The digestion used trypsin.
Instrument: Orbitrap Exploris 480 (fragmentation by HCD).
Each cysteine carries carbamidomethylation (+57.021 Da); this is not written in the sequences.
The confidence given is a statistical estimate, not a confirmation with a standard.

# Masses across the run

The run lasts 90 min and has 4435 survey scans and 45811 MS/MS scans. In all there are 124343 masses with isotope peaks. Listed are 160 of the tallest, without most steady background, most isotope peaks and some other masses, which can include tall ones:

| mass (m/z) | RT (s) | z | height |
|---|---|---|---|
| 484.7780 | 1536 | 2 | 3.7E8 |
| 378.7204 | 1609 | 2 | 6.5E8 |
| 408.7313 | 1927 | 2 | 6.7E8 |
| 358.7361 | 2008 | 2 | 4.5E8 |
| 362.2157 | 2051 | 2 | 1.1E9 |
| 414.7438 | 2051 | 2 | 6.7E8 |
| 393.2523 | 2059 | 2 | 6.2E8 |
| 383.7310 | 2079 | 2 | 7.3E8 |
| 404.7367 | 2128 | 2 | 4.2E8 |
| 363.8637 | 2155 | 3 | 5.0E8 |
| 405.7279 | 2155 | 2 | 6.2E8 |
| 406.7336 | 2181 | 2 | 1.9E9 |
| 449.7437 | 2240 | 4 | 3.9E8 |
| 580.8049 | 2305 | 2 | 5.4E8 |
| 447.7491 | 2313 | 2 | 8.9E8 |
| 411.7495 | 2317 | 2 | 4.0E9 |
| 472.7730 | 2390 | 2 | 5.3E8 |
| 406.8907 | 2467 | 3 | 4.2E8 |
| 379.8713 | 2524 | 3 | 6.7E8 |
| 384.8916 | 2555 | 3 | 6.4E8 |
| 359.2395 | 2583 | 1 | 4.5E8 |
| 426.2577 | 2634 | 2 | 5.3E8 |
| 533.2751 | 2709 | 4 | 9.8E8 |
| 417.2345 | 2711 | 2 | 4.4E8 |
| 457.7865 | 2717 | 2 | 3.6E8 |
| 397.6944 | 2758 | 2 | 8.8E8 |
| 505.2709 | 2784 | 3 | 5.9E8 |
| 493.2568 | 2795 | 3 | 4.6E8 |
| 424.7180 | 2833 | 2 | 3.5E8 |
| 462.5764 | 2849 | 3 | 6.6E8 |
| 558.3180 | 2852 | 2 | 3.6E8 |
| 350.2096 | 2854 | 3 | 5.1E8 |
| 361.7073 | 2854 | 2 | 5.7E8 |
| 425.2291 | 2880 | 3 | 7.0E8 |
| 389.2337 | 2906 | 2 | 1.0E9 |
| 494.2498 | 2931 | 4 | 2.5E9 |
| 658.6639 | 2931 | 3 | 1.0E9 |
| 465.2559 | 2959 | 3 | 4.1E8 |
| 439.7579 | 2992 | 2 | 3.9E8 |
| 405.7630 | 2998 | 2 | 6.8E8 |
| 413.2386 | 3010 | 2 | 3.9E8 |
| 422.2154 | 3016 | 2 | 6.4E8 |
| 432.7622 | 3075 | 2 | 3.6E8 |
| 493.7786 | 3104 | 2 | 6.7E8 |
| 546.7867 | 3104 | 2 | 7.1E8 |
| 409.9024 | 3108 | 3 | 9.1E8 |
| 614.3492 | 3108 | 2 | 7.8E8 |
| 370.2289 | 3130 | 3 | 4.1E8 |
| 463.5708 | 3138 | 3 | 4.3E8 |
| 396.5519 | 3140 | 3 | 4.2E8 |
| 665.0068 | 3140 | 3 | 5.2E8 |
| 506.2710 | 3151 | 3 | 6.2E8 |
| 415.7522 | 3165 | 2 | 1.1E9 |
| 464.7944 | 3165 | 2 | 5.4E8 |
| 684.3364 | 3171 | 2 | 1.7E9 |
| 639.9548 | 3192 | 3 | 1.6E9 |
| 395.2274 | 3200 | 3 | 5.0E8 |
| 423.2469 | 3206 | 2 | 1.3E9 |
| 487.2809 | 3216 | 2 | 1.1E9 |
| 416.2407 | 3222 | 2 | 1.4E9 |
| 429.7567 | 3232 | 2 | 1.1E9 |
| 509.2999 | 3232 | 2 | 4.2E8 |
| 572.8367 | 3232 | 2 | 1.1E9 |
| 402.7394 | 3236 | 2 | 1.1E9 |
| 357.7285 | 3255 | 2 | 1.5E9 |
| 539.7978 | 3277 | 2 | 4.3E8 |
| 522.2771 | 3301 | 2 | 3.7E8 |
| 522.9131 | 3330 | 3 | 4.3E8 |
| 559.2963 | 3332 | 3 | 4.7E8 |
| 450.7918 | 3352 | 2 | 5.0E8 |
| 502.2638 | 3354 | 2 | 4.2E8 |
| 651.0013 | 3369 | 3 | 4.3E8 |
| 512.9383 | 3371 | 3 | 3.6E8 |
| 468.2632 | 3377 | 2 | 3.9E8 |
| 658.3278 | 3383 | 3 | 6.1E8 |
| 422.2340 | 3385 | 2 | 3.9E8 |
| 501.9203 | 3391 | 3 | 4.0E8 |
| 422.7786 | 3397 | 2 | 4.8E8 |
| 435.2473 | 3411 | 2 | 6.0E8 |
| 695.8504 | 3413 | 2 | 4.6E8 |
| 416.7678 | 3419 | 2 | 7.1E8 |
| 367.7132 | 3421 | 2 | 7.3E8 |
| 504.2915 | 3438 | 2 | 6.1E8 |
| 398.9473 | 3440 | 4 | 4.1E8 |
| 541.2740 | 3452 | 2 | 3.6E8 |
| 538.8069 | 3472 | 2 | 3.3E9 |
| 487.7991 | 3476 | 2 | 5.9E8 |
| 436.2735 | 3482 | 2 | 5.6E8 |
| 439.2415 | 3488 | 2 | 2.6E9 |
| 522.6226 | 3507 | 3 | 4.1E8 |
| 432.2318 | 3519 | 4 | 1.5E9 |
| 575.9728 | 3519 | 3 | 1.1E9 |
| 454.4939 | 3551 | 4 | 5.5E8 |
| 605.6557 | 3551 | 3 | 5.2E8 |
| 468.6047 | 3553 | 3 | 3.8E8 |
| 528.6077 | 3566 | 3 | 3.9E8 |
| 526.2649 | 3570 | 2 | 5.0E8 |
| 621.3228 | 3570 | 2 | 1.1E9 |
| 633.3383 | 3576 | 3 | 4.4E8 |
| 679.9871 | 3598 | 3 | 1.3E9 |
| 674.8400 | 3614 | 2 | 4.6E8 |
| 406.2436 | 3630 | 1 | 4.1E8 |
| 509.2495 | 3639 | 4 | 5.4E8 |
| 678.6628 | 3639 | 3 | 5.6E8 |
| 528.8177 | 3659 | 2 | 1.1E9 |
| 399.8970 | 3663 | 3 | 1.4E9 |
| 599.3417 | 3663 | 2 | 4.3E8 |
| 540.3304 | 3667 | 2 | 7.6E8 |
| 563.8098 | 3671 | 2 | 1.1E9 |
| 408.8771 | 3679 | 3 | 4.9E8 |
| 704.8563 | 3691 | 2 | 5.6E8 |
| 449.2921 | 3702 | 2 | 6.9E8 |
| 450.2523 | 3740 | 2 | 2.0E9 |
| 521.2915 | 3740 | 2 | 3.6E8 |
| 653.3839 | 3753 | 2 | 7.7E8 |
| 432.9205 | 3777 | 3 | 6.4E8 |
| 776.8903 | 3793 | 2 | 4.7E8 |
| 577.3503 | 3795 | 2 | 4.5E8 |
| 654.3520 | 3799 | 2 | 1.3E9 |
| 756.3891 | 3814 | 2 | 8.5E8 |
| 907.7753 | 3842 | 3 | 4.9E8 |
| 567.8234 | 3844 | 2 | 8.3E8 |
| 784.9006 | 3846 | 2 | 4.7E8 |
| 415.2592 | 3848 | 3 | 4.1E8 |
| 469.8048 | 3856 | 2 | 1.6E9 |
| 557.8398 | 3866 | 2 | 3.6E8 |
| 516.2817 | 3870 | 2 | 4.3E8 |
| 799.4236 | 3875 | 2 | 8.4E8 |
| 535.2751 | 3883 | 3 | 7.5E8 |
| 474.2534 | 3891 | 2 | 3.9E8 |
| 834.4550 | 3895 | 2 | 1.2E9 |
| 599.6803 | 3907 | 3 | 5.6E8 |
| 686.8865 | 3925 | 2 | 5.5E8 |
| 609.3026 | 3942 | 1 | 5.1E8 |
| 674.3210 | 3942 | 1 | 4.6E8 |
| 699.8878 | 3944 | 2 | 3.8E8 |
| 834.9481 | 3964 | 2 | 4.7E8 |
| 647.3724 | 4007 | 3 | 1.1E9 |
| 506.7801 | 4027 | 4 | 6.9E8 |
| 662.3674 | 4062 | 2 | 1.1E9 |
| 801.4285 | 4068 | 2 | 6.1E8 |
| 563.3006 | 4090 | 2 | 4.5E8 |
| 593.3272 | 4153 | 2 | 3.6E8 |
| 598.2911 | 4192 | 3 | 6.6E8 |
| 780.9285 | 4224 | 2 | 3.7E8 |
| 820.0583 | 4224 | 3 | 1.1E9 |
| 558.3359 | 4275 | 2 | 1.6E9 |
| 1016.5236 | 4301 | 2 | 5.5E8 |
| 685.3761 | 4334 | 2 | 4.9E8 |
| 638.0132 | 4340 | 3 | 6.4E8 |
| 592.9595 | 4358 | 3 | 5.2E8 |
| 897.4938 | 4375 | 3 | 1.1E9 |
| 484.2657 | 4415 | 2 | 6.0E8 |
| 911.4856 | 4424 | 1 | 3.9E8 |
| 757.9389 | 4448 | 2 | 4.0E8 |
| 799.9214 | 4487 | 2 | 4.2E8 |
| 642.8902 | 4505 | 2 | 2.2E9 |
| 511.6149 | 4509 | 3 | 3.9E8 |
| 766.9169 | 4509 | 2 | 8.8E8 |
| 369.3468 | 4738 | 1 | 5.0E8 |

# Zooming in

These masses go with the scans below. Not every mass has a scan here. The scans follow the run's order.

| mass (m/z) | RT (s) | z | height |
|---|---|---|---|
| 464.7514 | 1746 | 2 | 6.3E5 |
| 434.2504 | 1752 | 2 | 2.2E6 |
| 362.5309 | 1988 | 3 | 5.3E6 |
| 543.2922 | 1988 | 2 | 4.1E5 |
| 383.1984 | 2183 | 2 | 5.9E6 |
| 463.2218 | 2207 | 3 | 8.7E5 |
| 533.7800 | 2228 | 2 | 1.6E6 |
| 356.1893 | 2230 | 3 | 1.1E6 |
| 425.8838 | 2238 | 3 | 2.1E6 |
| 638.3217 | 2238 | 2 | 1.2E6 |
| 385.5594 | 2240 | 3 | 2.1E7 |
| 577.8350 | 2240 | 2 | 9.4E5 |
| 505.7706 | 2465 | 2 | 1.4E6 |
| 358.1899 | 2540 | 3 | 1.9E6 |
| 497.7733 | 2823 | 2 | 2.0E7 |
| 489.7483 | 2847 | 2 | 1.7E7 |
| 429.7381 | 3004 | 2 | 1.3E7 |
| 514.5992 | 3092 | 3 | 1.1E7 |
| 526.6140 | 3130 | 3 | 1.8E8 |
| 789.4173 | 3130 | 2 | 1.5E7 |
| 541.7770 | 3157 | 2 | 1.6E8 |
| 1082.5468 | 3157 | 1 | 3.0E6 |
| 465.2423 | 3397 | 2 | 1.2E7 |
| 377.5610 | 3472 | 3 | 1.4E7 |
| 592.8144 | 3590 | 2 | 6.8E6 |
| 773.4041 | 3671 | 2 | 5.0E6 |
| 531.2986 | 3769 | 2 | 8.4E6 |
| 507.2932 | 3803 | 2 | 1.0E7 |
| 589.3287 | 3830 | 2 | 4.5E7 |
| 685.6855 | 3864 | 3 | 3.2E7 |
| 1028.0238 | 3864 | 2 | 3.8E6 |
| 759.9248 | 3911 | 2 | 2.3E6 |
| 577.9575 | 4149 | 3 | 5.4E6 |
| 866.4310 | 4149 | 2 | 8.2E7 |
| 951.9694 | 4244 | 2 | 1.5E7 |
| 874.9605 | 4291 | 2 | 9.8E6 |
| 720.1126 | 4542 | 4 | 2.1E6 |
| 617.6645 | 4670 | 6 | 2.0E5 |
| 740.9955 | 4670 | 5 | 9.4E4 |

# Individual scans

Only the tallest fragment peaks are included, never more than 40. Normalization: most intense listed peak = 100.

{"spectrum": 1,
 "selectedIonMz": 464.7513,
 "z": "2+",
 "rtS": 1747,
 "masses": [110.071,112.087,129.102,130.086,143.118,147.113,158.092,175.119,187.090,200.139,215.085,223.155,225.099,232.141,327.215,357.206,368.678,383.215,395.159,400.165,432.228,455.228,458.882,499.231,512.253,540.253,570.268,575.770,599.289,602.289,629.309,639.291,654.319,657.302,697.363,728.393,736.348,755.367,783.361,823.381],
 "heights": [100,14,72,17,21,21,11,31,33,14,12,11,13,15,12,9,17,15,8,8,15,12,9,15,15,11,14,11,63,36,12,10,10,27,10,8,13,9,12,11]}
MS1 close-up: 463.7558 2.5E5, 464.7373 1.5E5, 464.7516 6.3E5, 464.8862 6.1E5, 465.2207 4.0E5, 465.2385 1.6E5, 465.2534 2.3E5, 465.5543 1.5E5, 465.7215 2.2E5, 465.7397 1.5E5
Suggested sequence: GIRPGSEGR
Probability correct: 0.60
Could also be: another sequence or form (0.40)
Identified fragments:
y1 175.119
y2 232.141
y6 602.289
b3 327.215
b7 697.363
y1-NH3 158.092
a2 143.118
imm. R-NH3 112.087

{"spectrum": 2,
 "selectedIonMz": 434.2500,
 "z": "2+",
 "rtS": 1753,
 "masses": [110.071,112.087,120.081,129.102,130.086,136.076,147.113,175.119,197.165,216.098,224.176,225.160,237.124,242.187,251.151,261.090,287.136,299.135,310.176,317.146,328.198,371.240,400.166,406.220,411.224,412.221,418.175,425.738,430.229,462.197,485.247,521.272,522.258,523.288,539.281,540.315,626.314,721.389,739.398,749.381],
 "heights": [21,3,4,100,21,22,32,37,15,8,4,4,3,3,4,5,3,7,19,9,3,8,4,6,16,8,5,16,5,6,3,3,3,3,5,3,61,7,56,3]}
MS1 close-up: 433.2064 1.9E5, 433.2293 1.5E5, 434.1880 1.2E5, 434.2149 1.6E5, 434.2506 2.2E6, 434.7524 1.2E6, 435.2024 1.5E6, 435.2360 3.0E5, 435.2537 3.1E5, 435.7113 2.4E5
Suggested sequence: KLSQTYK
Probability correct: 0.99
Identified fragments:
y1 147.113
y2 310.176
y3 411.224
y4 539.281
y5 626.314
y6 739.398
b2 242.187
b6 721.389
y1-H2O 129.102
y1-NH3 130.086
y4-H2O 521.272
y4-NH3 522.258
b2-H2O 224.176
b2-NH3 225.160
b5-H2O 540.315
precursor-NH3++ 425.738
int. SQ 216.098
int. SQT-H2O 299.135
int. SQT 317.146
int. LSQT 430.229
imm. Y 136.076

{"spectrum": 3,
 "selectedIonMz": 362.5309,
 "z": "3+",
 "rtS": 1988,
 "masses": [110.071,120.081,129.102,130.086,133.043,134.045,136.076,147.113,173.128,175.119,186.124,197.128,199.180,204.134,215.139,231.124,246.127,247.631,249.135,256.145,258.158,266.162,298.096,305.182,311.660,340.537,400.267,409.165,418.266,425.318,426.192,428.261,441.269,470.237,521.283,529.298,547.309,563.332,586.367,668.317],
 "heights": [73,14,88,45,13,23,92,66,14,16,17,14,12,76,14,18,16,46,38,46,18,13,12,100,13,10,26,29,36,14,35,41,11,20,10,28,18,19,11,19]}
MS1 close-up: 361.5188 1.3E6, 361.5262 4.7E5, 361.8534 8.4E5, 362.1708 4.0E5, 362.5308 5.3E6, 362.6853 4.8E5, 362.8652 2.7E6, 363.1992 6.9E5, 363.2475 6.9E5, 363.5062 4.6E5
Suggested sequence: KHCIEITGK
Probability correct: 0.99
Identified fragments:
y1 147.113
y2 204.134
y3 305.182
y4 418.266
y5 547.309
b2 266.162
b3 426.192
b5 668.317
b8++ 470.237
y1-H2O 129.102
y1-NH3 130.086
y2-H2O 186.124
y5-H2O 529.298
b2-NH3 249.135
b3-NH3 409.165
int. IT-H2O 197.128
int. IT 215.139
int. HC 298.096
imm. H 110.071
imm. C(cam) 133.043

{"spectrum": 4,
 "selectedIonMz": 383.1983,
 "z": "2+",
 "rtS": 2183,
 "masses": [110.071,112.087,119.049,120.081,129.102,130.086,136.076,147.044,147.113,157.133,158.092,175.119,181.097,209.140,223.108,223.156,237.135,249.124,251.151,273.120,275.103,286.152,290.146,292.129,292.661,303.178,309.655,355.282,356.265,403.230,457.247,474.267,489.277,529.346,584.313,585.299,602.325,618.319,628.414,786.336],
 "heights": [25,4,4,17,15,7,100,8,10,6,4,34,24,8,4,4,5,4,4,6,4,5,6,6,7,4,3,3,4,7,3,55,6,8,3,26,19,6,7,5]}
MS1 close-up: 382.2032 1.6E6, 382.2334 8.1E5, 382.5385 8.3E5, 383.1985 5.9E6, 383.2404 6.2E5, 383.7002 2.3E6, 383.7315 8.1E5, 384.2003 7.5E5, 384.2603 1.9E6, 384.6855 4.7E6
Suggested sequence: no confident match

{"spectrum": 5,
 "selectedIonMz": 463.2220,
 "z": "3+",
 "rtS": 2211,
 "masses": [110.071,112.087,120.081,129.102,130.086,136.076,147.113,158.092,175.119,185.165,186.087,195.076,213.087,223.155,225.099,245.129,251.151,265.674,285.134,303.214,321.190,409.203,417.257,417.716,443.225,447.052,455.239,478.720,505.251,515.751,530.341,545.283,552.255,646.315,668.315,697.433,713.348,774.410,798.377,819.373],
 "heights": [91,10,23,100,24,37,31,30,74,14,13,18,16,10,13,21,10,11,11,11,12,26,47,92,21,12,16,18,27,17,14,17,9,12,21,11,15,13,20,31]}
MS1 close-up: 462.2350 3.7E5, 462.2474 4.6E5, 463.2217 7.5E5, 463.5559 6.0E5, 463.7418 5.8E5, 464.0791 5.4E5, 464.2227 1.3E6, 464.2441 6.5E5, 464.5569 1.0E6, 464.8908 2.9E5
Suggested sequence: NAVFHSAYHGER
Probability correct: 0.90
Identified fragments:
y1 175.119
y7 819.373
y8++ 478.720
y9++ 552.255
b2 186.087
a2 158.092
int. AVFH 455.239
imm. H 110.071
imm. R-NH3 112.087
imm. F 120.081
imm. Y 136.076

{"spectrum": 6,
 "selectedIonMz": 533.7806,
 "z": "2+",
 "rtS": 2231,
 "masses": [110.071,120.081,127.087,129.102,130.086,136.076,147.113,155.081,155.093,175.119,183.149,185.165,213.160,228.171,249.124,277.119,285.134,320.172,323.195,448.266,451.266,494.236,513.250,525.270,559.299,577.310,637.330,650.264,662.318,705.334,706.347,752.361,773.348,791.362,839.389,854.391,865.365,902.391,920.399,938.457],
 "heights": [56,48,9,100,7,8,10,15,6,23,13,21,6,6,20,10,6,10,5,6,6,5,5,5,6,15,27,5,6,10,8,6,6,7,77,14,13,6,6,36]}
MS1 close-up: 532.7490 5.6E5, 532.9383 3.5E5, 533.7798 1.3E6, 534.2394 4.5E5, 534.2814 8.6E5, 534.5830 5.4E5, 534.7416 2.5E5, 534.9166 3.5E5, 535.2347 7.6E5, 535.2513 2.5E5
Suggested sequence: KVSDGEYIR
Probability correct: 0.99
Identified fragments:
y1 175.119
y3 451.266
y5 637.330
y6 752.361
y7 839.389
y8 938.457
b2 228.171
precursor-NH3++ 525.270
imm. Y 136.076

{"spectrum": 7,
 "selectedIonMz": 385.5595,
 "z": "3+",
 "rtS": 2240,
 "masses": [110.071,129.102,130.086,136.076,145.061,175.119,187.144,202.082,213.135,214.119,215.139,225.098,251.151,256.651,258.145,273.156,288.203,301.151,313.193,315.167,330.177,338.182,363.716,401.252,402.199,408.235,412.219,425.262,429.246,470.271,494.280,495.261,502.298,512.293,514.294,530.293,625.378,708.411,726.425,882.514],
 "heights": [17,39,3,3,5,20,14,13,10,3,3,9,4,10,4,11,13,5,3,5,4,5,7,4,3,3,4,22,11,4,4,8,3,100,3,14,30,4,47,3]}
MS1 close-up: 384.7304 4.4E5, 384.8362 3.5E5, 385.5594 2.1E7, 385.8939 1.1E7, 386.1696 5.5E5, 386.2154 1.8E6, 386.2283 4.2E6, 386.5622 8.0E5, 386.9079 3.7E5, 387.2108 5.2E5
Suggested sequence: KSGGVTISHLR
Probability correct: 0.99
Identified fragments:
y1 175.119
y2 288.203
y3 425.262
y3++ 213.135
y4 512.293
y4++ 256.651
y5 625.378
y5++ 313.193
y6 726.425
y6++ 363.716
y8 882.514
y9++ 470.271
b3 273.156
b4 330.177
b5 429.246
b6 530.293
y3-NH3 408.235
y4-H2O 494.280
y6-H2O 708.411
b5-NH3 412.219
a5 401.252
a6 502.298
int. SG 145.061
int. TI-CO 187.144
int. SGG 202.082
int. GGV 214.119
int. TI 215.139
int. SH 225.098
int. HL 251.151
int. GVT 258.145
int. SGGV 301.151
int. GGVT 315.167
int. ISH 338.182
imm. H 110.071

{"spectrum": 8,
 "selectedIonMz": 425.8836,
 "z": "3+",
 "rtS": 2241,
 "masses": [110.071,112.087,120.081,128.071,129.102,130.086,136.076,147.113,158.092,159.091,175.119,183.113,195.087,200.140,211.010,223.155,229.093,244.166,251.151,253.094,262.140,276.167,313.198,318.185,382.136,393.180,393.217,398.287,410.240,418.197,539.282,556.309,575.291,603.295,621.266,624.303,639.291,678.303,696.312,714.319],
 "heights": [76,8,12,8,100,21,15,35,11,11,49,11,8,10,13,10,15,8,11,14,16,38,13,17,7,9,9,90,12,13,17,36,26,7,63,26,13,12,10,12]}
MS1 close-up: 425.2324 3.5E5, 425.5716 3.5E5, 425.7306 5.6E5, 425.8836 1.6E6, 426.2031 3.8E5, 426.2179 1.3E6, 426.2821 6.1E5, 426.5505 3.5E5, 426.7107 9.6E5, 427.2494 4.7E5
Suggested sequence: KALNEVGGNMDK
Probability correct: 0.99
Identified fragments:
y1 147.113
y2 262.140
y3 393.180
y6 621.266
b2 200.140
b5 556.309
y1-H2O 129.102
y1-NH3 130.086
b2-NH3 183.113
b4-NH3 410.240
b5-NH3 539.282
int. GGN 229.093

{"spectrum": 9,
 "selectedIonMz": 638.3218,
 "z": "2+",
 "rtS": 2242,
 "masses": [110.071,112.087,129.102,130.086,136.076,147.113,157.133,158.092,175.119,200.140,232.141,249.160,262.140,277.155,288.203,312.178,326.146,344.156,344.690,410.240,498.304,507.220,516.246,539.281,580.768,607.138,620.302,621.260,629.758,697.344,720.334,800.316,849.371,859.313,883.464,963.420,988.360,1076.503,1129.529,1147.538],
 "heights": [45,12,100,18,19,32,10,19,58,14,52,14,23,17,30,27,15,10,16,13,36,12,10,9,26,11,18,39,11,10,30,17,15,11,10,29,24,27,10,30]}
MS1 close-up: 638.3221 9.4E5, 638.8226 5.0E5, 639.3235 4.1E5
The same neutral mass as scan 8, in a different charge state and at about the same time. Shared peaks include that scan's b2, y1, y2 and y6.
Suggested sequence: KALNEVGGNMDK
Probability correct: 0.99
Identified fragments:
y1 147.113
y2 262.140
y4 507.220
y6 621.260
y7 720.334
y8 849.371
y9 963.420
y10 1076.503
y11 1147.538
b2 200.140
b9 883.464
b11 1129.529
y1-H2O 129.102
y1-NH3 130.086
b4-NH3 410.240
b5-NH3 539.281

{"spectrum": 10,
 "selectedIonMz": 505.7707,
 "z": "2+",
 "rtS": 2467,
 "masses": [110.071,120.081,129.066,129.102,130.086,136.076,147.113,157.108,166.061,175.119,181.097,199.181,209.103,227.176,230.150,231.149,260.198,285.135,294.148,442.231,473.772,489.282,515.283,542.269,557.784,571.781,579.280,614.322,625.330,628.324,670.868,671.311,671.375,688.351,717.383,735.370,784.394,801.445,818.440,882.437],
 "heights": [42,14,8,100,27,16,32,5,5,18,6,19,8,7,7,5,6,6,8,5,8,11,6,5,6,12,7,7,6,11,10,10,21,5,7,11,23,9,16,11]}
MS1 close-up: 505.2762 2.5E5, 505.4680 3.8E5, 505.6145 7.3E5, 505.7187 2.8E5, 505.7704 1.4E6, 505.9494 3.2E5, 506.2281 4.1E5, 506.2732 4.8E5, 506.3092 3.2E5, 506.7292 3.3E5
Suggested sequence: KFGVGVEM(+15.99)K
Probability correct: 0.99
Identified fragments:
y1 147.113
y2 294.148
y5 579.280
y7 735.370
y8 882.437
b5 489.282
y1-H2O 129.102
y1-NH3 130.086
y2-CH4SO 230.150
y5-CH4SO 515.283
y7-CH4SO 671.375
y8-CH4SO 818.440
precursor-CH4SO++ 473.772
imm. F 120.081

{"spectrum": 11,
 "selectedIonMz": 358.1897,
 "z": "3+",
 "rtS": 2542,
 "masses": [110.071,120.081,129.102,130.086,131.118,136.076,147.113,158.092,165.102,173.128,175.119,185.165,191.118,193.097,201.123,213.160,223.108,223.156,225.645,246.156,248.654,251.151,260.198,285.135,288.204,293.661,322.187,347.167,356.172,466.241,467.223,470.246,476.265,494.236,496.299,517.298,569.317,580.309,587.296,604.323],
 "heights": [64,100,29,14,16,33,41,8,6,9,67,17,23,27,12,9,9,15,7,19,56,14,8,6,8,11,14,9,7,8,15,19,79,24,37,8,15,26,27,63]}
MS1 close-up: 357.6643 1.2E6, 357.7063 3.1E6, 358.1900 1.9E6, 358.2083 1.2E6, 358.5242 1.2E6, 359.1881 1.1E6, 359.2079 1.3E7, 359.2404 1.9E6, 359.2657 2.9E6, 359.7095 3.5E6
Suggested sequence: FQDIVSHAR
Probability correct: 0.98
Identified fragments:
y1 175.119
y2 246.156
y4 470.246
y5 569.317
y1-NH3 158.092
imm. H 110.071
imm. F 120.081

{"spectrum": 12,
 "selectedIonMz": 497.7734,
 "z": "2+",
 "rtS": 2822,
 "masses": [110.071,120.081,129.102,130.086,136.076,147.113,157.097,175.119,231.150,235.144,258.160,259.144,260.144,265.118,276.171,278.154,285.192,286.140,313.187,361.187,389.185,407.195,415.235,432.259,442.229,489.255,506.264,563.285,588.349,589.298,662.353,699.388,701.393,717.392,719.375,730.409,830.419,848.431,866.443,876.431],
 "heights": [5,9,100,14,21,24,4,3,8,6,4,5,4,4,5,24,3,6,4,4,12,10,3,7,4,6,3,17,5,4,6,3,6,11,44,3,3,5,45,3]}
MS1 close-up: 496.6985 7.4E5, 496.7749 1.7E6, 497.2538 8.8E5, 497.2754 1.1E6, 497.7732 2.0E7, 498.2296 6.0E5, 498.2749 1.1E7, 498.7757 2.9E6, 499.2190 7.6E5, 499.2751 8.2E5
Against scan 10, the neutral mass is about 15.99 Da lighter. Recurring here: scan 10's y1. Moved by the same mass: scan 10's y2 to 278.154, y5 to 563.285, y7 to 719.375, y8 to 866.443.
Suggested sequence: KFGVGVEMK
Probability correct: 0.99
Identified fragments:
y1 147.113
y2 278.154
y3 407.195
y4 506.264
y5 563.285
y6 662.353
y7 719.375
y8 866.443
b2 276.171
b4 432.259
b6 588.349
b7 717.392
b8 848.431
y1-H2O 129.102
y1-NH3 130.086
y2-H2O 260.144
y3-H2O 389.185
b2-H2O 258.160
b2-NH3 259.144
b4-NH3 415.235
b7-H2O 699.388
b8-H2O 830.419
precursor-NH3++ 489.255
int. GV 157.097
int. GVE 286.140
int. GVGV 313.187
int. FGVG 361.187
imm. F 120.081

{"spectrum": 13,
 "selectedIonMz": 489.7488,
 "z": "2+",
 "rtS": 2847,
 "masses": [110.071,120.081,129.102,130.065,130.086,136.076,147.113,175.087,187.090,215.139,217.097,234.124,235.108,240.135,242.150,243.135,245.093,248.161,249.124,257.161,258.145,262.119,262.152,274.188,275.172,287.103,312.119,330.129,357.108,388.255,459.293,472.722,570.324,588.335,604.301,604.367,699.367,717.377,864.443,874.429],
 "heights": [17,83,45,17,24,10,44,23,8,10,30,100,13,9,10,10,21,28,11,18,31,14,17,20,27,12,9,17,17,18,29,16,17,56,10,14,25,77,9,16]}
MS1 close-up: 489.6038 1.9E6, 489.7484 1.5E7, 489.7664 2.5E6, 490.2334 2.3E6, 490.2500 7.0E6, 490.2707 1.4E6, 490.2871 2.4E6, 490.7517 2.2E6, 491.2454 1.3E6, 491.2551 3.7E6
Suggested sequence: NFEEALQK
Probability correct: 0.99
Identified fragments:
y1 147.113
y2 275.172
y3 388.255
y4 459.293
y5 588.335
y6 717.377
y7 864.443
b2 262.119
y1-H2O 129.102
y1-NH3 130.086
y2-H2O 257.161
y2-NH3 258.145
y5-H2O 570.324
y6-H2O 699.367
b2-NH3 245.093
a2 234.124
int. LQ 242.150
int. EEA-H2O 312.119
int. EEA 330.129
imm. F 120.081

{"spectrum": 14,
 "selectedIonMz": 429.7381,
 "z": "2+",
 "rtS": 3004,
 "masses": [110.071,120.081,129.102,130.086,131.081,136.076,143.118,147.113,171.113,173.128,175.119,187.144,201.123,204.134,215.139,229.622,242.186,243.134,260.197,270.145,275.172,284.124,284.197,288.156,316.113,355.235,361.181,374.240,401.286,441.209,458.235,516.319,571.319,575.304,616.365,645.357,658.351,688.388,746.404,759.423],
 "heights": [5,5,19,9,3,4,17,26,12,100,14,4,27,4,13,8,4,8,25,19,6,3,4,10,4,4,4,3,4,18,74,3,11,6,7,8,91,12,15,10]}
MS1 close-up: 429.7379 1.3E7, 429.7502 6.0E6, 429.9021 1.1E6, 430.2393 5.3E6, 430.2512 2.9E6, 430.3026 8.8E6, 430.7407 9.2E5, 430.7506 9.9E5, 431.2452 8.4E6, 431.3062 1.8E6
Suggested sequence: SLSLPGER
Probability correct: 0.98
Identified fragments:
y1 175.119
y3 361.181
y4 458.235
y4++ 229.622
y5 571.319
y6 658.351
b2 201.123
b3 288.156
y4-NH3 441.209
b3-H2O 270.145
a2 173.128
int. PGE 284.124

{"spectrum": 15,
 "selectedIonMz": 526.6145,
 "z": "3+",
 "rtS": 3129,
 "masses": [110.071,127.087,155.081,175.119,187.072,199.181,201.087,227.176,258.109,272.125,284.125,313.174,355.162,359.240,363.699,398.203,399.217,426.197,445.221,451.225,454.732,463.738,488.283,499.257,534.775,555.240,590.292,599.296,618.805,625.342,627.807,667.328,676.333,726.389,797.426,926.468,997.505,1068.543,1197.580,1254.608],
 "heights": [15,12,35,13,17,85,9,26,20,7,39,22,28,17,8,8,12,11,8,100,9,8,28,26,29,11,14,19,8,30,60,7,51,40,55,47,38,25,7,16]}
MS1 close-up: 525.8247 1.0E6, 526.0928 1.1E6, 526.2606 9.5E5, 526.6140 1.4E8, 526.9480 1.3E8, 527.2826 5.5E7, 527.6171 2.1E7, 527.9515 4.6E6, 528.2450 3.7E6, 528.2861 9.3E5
Suggested sequence: ILPGEAAEATHELAR
Probability correct: 0.99
Identified fragments:
y1 175.119
y3 359.240
y4 488.283
y5 625.342
y5++ 313.174
y6 726.389
y6++ 363.699
y7 797.426
y7++ 399.217
y8 926.468
y8++ 463.738
y9 997.505
y9++ 499.257
y10 1068.543
y10++ 534.775
y11 1197.580
y11++ 599.296
y12 1254.608
y12++ 627.807
y13++ 676.333
y13+++ 451.225
b2 227.176
y8-H2O++ 454.732
y11-H2O++ 590.292
y12-H2O++ 618.805
y13-H2O++ 667.328
a2 199.181
int. PG-CO 127.087
int. PG 155.081
int. GE 187.072
int. EA 201.087
int. GEA 258.109
int. EAA 272.125
int. PGE 284.125
int. PGEA 355.162
int. PGEAA 426.197
int. PGEAAE 555.240
imm. H 110.071

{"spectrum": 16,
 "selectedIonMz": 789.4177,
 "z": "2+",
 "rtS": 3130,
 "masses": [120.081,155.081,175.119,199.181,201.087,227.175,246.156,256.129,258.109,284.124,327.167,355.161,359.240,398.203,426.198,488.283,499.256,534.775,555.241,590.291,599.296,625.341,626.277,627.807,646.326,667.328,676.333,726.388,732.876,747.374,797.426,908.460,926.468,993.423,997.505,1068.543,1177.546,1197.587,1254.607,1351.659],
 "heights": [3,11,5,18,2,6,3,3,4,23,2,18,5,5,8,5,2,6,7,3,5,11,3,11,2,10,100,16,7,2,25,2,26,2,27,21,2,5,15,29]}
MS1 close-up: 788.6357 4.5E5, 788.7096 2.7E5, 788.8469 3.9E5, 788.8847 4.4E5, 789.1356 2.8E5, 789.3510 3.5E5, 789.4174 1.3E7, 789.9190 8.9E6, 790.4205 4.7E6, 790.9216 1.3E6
Same neutral mass as scan 15, at another charge and at about the same time. Shared peaks include that scan's y9++, y10, y10++, y11, y11++, y12, y12++ and y13++.
Suggested sequence: ILPGEAAEATHELAR
Probability correct: 0.99
Identified fragments:
y1 175.119
y2 246.156
y3 359.240
y4 488.283
y5 625.341
y6 726.388
y7 797.426
y8 926.468
y9 997.505
y9++ 499.256
y10 1068.543
y10++ 534.775
y11 1197.587
y11++ 599.296
y12 1254.607
y12++ 627.807
y13 1351.659
y13++ 676.333
y14++ 732.876
b2 227.175
y8-H2O 908.460
y11-H2O++ 590.291
y13-H2O++ 667.328
a2 199.181
int. PG 155.081
int. EA 201.087
int. GEA 258.109
int. PGE 284.124
int. PGEA 355.161
int. PGEAA 426.198
int. PGEAAE 555.241

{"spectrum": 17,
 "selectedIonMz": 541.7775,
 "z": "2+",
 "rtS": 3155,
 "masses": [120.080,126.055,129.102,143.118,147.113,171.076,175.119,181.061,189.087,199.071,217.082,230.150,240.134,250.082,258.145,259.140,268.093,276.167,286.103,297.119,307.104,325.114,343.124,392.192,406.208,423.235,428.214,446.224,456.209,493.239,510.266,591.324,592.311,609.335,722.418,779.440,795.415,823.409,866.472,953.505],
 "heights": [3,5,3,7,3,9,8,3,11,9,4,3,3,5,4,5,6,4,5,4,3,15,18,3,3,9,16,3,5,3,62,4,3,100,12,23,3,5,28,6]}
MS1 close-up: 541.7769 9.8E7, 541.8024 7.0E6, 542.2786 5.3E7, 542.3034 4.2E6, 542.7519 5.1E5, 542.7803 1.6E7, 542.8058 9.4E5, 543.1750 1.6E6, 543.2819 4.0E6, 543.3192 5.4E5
Suggested sequence: ESSGIVSFTR
Probability correct: 0.99
Identified fragments:
y1 175.119
y2 276.167
y3 423.235
y4 510.266
y5 609.335
y6 722.418
y7 779.440
y8 866.472
y9 953.505
b2 217.082
y2-NH3 259.140
y3-NH3 406.208
y4-NH3 493.239
y5-H2O 591.324
y5-NH3 592.311
b2-H2O 199.071
b3-H2O 286.103
b4-H2O 343.124
b5-H2O 456.209
a2 189.087
int. SGI-H2O 240.134
int. SGI 258.145
imm. F 120.080

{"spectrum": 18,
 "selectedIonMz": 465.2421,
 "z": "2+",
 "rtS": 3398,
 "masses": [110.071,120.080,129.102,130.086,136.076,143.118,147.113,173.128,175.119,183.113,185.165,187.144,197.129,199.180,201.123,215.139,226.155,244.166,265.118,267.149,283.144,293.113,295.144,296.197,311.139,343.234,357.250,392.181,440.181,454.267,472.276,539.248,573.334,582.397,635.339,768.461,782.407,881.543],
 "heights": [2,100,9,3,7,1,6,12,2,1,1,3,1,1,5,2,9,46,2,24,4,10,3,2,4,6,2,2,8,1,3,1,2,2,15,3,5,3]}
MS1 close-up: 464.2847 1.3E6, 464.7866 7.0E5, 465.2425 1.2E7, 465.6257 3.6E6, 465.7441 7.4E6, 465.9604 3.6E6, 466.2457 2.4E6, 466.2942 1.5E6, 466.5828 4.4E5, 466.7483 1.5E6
Suggested sequence: FFYEVPK
Probability correct: 0.99
Identified fragments:
y1 147.113
y2 244.166
y3 343.234
y4 472.276
y5 635.339
y6 782.407
b2 295.144
y1-H2O 129.102
y1-NH3 130.086
y2-H2O 226.155
y4-H2O 454.267
a2 267.149
int. VP 197.129
int. YE-CO 265.118
int. FY-CO 283.144
int. YE 293.113
int. FY 311.139
int. YEV 392.181
int. FYE 440.181
int. FYEV 539.248
imm. F 120.080
imm. Y 136.076

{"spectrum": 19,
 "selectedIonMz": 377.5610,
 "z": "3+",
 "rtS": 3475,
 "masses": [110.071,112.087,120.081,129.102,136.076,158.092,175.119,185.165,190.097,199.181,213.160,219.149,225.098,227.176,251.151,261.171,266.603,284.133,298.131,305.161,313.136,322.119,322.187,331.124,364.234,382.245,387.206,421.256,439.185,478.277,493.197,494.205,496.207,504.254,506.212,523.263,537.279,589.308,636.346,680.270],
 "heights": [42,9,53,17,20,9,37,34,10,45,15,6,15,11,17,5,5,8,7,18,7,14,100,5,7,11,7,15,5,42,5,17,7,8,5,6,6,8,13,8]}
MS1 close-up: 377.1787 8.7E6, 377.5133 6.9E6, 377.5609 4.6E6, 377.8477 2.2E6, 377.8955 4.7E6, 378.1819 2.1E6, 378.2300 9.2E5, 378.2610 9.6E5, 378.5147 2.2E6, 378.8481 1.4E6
Suggested sequence: LSHAGAVIHLL
Probability correct: 0.70
Could also be: another sequence or form (0.30)
Identified fragments:
y3 382.245
b6 537.279
b7 636.346
y2-H2O 227.176
y3-H2O 364.234
imm. H 110.071

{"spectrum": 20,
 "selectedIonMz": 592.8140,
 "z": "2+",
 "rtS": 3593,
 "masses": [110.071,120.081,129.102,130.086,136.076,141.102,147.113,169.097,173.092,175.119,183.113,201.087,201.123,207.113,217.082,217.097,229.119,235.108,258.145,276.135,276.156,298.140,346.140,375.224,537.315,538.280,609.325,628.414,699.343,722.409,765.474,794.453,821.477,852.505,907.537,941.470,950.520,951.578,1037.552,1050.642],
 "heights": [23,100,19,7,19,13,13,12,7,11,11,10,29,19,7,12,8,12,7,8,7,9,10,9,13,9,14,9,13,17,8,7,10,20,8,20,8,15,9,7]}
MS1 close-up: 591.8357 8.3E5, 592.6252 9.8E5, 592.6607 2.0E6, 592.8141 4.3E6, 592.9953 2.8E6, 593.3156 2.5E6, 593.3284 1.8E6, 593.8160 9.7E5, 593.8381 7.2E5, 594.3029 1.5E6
Suggested sequence: FSEVLAYVEK
Probability correct: 0.99
Identified fragments:
y1 147.113
y2 276.156
y3 375.224
y5 609.325
y6 722.409
y7 821.477
y8 950.520
y9 1037.552
b2 235.108
y1-H2O 129.102
y1-NH3 130.086
y2-H2O 258.145
b2-H2O 217.097
b3-H2O 346.140
a2 207.113
int. SE 217.082
imm. F 120.081
imm. Y 136.076
Apparently also in the isolation window: EVPAEAEVVSHQLLVR (3+), giving y1 175.119, b2 229.119, y5 628.414, y6 765.474, y7 852.505, y8 951.578, y9 1050.642

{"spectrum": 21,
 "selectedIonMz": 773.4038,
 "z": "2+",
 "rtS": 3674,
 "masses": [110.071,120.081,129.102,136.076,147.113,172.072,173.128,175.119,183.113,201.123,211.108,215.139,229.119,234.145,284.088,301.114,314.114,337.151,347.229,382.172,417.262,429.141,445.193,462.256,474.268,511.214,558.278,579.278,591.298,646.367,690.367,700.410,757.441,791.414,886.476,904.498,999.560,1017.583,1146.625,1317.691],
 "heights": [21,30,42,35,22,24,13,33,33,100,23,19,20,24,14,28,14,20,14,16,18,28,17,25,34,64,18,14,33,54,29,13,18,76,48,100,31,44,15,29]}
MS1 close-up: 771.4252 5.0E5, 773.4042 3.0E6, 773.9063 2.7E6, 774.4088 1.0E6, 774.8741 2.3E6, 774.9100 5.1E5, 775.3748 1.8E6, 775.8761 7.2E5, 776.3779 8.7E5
Suggested sequence: EVGNEILTVEDISK
Probability correct: 0.99
Identified fragments:
y1 147.113
y2 234.145
y3 347.229
y4 462.256
y5 591.298
y6 690.367
y7 791.414
y8 904.498
y9 1017.583
y10 1146.625
y12 1317.691
b2 229.119
y1-H2O 129.102
b2-H2O 211.108
b4-H2O 382.172
b5-H2O 511.214
a2 201.123
int. GN 172.072
int. LT 215.139
int. GNE 301.114
int. TVED 445.193

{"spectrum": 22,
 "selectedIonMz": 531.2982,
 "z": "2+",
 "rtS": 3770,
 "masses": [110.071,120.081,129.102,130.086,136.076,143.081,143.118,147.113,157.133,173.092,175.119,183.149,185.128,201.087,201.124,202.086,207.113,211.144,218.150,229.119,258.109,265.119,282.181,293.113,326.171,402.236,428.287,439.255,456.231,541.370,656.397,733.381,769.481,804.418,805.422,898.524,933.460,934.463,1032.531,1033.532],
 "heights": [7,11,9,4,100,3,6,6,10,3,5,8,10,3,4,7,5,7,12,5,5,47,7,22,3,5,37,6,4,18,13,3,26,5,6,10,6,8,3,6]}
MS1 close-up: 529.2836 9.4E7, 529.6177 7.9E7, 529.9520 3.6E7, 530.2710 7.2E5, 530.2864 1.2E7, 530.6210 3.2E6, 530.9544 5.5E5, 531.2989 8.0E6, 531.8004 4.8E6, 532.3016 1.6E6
Suggested sequence: YELDLPIAK
Probability correct: 0.99
Identified fragments:
y1 147.113
y2 218.150
y4 428.287
y5 541.370
y6 656.397
y7 769.481
y8 898.524
b2 293.113
y1-H2O 129.102
y1-NH3 130.086
y2-NH3 201.124
a2 265.119
int. IA-CO 157.133
int. LP-CO 183.149
int. IA 185.128
int. LP 211.144
int. LD 229.119
int. PIA 282.181
int. DLP 326.171
int. LDLP 439.255
imm. Y 136.076

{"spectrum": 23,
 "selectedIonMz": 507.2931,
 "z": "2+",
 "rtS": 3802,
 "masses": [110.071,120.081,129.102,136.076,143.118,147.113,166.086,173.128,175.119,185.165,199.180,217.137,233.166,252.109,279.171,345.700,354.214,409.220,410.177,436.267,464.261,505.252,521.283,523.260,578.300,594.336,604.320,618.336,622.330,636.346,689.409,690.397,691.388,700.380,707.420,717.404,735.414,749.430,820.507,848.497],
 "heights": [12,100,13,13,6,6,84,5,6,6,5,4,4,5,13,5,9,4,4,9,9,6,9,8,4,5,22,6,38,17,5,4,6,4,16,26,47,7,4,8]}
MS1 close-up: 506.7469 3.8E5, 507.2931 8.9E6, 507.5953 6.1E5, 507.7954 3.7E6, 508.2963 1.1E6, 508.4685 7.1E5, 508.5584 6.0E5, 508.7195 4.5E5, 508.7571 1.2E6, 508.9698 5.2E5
Suggested sequence: VLNHGTLLF
Probability correct: 0.99
Identified fragments:
y1 166.086
y2 279.171
b4 464.261
b5 521.283
b6 622.330
b7 735.414
b8 848.497
b6-H2O 604.320
b7-H2O 717.404
a2 185.165
a4 436.267
a6 594.336
a7 707.420
a8 820.507
int. NH 252.109
int. HGTL 409.220
int. NHGT 410.177
imm. H 110.071
imm. F 120.081

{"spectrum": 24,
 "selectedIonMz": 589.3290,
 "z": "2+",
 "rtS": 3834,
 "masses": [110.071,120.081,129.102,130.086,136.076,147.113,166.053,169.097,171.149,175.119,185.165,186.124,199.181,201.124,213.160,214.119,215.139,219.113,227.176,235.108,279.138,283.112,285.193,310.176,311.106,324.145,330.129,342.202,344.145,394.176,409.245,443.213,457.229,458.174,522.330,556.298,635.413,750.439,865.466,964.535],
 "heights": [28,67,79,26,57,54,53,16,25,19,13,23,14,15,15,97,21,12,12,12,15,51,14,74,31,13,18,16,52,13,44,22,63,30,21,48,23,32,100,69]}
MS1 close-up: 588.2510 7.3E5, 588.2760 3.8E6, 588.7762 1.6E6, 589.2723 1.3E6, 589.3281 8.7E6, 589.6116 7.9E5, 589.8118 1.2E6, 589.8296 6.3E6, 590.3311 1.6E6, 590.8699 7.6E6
Suggested sequence: GGVVDDLLVYK
Probability correct: 0.99
Identified fragments:
y1 147.113
y2 310.176
y3 409.245
y4 522.330
y5 635.413
y6 750.439
y7 865.466
y8 964.535
b3 214.119
y1-H2O 129.102
y1-NH3 130.086
a3 186.124
int. LV-CO 185.165
int. LL-CO 199.181
int. LV 213.160
int. LL 227.176
int. VDD 330.129
int. DLL 342.202
int. DDL 344.145
int. VDDL 443.213
int. DDLL 457.229
imm. Y 136.076

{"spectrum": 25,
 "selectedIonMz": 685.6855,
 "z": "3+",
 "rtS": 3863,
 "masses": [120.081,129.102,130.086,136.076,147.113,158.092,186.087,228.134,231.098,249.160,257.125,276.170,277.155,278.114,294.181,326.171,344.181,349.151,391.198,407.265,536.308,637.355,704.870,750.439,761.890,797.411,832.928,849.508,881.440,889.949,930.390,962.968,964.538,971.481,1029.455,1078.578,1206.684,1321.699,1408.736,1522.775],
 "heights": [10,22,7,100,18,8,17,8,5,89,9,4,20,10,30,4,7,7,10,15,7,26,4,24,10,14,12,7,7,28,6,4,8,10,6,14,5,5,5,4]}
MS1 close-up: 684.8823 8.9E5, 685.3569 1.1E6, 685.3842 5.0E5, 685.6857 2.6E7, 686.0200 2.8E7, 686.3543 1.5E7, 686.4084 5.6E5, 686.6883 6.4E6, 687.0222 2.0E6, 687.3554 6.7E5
Suggested sequence: LYNAANSDKNDVITELFK
Probability correct: 0.99
Identified fragments:
y1 147.113
y2 294.181
y3 407.265
y4 536.308
y5 637.355
y6 750.439
y7 849.508
y8 964.538
y9 1078.578
y11 1321.699
y12 1408.736
y12++ 704.870
y13 1522.775
y13++ 761.890
y14++ 797.411
y15++ 832.928
y16++ 889.949
y17++ 971.481
b2 277.155
b3 391.198
b16++ 881.440
y1-H2O 129.102
y1-NH3 130.086
y2-H2O 276.170
y17-NH3++ 962.968
a2 249.160
int. NA-CO 158.092
int. NA 186.087
int. TE 231.098
int. NAA 257.125
int. YN 278.114
int. ITE-H2O 326.171
int. ITE 344.181
int. YNA 349.151
imm. F 120.081
imm. Y 136.076

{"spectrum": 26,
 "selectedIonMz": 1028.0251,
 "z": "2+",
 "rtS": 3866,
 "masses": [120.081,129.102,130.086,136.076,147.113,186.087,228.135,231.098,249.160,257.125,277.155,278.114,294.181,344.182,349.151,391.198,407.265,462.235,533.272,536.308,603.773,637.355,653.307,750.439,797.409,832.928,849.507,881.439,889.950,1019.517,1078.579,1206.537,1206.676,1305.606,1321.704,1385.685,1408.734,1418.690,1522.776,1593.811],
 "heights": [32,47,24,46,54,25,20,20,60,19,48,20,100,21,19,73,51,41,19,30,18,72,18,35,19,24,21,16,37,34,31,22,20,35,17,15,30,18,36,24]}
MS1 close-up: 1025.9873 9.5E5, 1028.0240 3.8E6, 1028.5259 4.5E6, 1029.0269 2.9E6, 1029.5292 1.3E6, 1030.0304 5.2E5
Same neutral mass as scan 25, at another charge and at about the same time. Recurring here: that scan's y7, y9, y11, y12, y13, y14++, y15++ and y16++.
Suggested sequence: LYNAANSDKNDVITELFK
Probability correct: 0.99
Identified fragments:
y1 147.113
y2 294.181
y3 407.265
y4 536.308
y5 637.355
y6 750.439
y7 849.507
y9 1078.579
y10 1206.676
y11 1321.704
y12 1408.734
y13 1522.776
y14 1593.811
y14++ 797.409
y15++ 832.928
y16++ 889.950
b2 277.155
b3 391.198
b4 462.235
b5 533.272
b11 1206.537
b11++ 603.773
b12 1305.606
b12++ 653.307
b13 1418.690
b16++ 881.439
y1-H2O 129.102
y1-NH3 130.086
a2 249.160
precursor-NH3++ 1019.517
int. NA 186.087
int. TE 231.098
int. NAA 257.125
int. YN 278.114
int. ITE 344.182
int. YNA 349.151
imm. F 120.081
imm. Y 136.076

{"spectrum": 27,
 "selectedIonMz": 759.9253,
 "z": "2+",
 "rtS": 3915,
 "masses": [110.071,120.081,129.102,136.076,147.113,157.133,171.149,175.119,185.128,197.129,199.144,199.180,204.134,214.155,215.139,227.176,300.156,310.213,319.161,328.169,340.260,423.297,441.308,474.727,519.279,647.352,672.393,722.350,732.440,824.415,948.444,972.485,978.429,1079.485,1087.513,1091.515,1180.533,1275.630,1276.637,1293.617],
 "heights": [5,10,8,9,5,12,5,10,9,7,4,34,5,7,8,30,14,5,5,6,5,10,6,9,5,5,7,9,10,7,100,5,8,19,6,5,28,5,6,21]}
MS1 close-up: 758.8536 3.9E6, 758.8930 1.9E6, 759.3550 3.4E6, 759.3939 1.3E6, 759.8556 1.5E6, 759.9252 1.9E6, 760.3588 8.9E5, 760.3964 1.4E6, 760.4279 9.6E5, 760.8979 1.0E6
Suggested sequence: VVEYGVSIPEVSLK
Probability correct: 0.65
Could also be: another sequence or form (0.35)
Identified fragments:
y1 147.113
y6 672.393
b2 199.144
b6 647.352
y1-H2O 129.102
a2 171.149
imm. Y 136.076

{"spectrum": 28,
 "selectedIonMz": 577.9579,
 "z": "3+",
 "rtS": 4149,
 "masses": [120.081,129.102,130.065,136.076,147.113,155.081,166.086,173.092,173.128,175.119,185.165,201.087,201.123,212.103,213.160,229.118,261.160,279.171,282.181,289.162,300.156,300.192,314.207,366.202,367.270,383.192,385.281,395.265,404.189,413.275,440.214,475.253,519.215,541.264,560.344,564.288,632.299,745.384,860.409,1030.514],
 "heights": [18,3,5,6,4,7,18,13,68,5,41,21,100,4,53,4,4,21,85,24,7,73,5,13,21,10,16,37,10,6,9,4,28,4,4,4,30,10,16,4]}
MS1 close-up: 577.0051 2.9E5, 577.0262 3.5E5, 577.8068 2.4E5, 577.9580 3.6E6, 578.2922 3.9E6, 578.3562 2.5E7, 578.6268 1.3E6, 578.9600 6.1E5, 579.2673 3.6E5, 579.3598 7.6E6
Suggested sequence: AEVFTGPGLDLLDDNR
Probability correct: 0.99
Identified fragments:
y1 175.119
y2 289.162
y3 404.189
y4 519.215
y5 632.299
y6 745.384
y7 860.409
y9 1030.514
y10++ 564.288
b2 201.087
b3 300.156
a2 173.092
int. GPG 212.103
int. PGLD 383.192
imm. F 120.081

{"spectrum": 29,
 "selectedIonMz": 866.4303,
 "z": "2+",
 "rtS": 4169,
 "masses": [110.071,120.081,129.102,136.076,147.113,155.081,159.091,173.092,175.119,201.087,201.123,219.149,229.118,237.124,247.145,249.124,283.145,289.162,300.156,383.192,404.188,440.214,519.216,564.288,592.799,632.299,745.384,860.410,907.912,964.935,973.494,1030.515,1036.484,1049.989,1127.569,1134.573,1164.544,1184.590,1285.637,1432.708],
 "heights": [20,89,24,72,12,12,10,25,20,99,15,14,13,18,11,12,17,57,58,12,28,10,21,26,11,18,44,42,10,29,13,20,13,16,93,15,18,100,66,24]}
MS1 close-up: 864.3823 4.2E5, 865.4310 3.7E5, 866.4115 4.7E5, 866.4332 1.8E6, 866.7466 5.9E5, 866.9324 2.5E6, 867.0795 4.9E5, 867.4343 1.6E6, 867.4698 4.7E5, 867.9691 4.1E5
The same neutral mass as scan 28, in a different charge state and at about the same time. Recurring here: that scan's y2, y3, y4, y5, y6, y7, y9 and y10++.
Suggested sequence: AEVFTGPGLDLLDDNR
Probability correct: 0.99
Identified fragments:
y1 175.119
y2 289.162
y3 404.188
y4 519.216
y5 632.299
y6 745.384
y7 860.410
y8 973.494
y9 1030.515
y10 1127.569
y10++ 564.288
y11 1184.590
y11++ 592.799
y12 1285.637
y13 1432.708
b2 201.087
b3 300.156
a2 173.092
int. GP 155.081
int. EV-CO 201.123
int. VF-CO 219.149
int. EV 229.118
int. VF 247.145
int. FT 249.124
int. PGLD 383.192
imm. F 120.081

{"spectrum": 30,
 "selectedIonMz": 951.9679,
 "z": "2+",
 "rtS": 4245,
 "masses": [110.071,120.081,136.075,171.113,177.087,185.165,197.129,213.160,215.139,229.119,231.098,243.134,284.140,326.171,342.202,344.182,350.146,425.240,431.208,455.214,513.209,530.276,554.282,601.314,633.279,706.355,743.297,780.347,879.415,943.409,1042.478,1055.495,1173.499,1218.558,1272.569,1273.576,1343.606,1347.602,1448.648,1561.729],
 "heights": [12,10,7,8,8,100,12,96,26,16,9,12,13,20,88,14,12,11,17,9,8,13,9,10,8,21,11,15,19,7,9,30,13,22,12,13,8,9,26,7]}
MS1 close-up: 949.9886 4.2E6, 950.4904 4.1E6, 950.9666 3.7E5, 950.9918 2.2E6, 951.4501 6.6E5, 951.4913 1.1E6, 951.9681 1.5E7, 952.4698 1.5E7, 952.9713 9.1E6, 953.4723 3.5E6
Suggested sequence: LVEITEYPDHPWFVAS
Probability correct: 0.99
Identified fragments:
y2 177.087
y6 706.355
y9 1055.495
y10 1218.558
y11 1347.602
y12 1448.648
y13 1561.729
b2 213.160
b3 342.202
a2 185.165
int. VA 171.113
int. IT-H2O 197.129
int. IT 215.139
int. VE 229.119
int. TE 231.098
int. EI 243.134
int. PW 284.140
int. EIT-H2O 326.171
int. EIT 344.182
int. PDH 350.146
int. PWF 431.208
int. YPDH 513.209
int. PWFV 530.276
int. PWFVA 601.314
int. PDHPW 633.279
int. PDHPWF 780.347
imm. H 110.071
imm. F 120.081
imm. Y 136.075

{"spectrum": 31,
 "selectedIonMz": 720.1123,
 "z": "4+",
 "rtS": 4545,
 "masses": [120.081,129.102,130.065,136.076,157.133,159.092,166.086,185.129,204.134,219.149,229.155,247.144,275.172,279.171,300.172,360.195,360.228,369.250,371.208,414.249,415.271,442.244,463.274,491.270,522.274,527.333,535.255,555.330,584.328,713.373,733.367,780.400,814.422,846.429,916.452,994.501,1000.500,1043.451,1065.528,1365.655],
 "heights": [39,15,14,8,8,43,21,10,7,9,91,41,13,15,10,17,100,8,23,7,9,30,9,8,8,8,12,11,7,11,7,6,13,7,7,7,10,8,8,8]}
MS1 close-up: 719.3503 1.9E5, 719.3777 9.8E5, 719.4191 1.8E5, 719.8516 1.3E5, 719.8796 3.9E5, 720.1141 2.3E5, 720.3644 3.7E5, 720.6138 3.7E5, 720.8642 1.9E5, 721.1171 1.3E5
Suggested sequence: RAAWVETWWNLVNWADVSQRFDK
Probability correct: 0.90
Identified fragments:
y6 780.400
y8 994.501
y9 1065.528
y11 1365.655
y14++ 846.429
b5 584.328
b6 713.373
b7 814.422
b8 1000.500
y1-H2O 129.102
imm. F 120.081
imm. W 159.092

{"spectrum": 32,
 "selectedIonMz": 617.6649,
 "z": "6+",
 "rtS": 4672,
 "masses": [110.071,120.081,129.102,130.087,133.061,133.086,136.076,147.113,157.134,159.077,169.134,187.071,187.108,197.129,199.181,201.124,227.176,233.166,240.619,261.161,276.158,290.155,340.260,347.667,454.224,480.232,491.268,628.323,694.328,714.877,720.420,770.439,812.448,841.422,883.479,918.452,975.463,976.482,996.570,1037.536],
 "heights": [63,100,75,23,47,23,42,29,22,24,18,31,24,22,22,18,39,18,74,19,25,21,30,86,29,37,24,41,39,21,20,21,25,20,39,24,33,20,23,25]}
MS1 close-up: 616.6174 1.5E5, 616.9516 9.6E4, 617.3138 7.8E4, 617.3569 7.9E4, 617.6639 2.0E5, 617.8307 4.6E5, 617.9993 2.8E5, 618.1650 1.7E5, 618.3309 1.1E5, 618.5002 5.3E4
Suggested sequence: RAHDVDVNLTAHVMFENLVTKASGVLAALHCLAK
Probability correct: 0.90
Identified fragments:
y1 147.113
y4 491.268
y5 628.323
y7 812.448
y8 883.479
y9 996.570
y15++ 770.439
b4 480.232
b4++ 240.619
b5++ 290.155
b6 694.328
b6++ 347.667
b8++ 454.224
b13++ 714.877
b16++ 918.452
b17++ 975.463
y1-H2O 129.102
y1-NH3 130.087
y2-NH3 201.124
int. AS 159.077
imm. H 110.071
imm. F 120.081

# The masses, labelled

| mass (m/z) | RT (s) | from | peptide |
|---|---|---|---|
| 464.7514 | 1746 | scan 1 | GIRPGSEGR (uncertain) |
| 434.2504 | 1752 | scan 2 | KLSQTYK |
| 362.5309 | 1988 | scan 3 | KHCIEITGK |
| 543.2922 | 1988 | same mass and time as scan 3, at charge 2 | KHCIEITGK |
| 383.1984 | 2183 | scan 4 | unlabelled |
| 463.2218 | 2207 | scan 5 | NAVFHSAYHGER |
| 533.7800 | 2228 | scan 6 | KVSDGEYIR |
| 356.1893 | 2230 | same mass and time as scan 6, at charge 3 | KVSDGEYIR |
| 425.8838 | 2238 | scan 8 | KALNEVGGNMDK |
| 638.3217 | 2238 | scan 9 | KALNEVGGNMDK |
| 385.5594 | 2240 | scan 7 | KSGGVTISHLR |
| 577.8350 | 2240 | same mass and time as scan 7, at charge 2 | KSGGVTISHLR |
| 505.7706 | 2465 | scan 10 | KFGVGVEM(+15.99)K |
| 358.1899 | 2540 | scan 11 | FQDIVSHAR |
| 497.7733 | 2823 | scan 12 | KFGVGVEMK |
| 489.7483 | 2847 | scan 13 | NFEEALQK |
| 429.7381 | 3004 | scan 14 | SLSLPGER |
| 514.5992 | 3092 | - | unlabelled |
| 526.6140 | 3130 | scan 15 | ILPGEAAEATHELAR |
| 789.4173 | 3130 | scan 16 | ILPGEAAEATHELAR |
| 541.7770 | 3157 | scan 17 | ESSGIVSFTR |
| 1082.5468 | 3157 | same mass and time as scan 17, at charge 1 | ESSGIVSFTR |
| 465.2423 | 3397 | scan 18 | FFYEVPK |
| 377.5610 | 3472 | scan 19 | LSHAGAVIHLL (uncertain) |
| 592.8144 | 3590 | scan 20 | FSEVLAYVEK |
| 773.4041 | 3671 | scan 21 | EVGNEILTVEDISK |
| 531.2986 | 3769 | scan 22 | YELDLPIAK |
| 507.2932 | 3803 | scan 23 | VLNHGTLLF |
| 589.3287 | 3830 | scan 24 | GGVVDDLLVYK |
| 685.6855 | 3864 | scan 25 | LYNAANSDKNDVITELFK |
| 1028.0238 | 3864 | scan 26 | LYNAANSDKNDVITELFK |
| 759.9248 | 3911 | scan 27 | VVEYGVSIPEVSLK (uncertain) |
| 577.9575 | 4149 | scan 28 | AEVFTGPGLDLLDDNR |
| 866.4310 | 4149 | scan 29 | AEVFTGPGLDLLDDNR |
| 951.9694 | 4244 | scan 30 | LVEITEYPDHPWFVAS |
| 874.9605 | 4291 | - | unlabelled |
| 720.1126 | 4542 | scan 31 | RAAWVETWWNLVNWADVSQRFDK |
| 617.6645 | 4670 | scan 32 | RAHDVDVNLTAHVMFENLVTKASGVLAALHCLAK |
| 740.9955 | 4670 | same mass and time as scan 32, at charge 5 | RAHDVDVNLTAHVMFENLVTKASGVLAALHCLAK |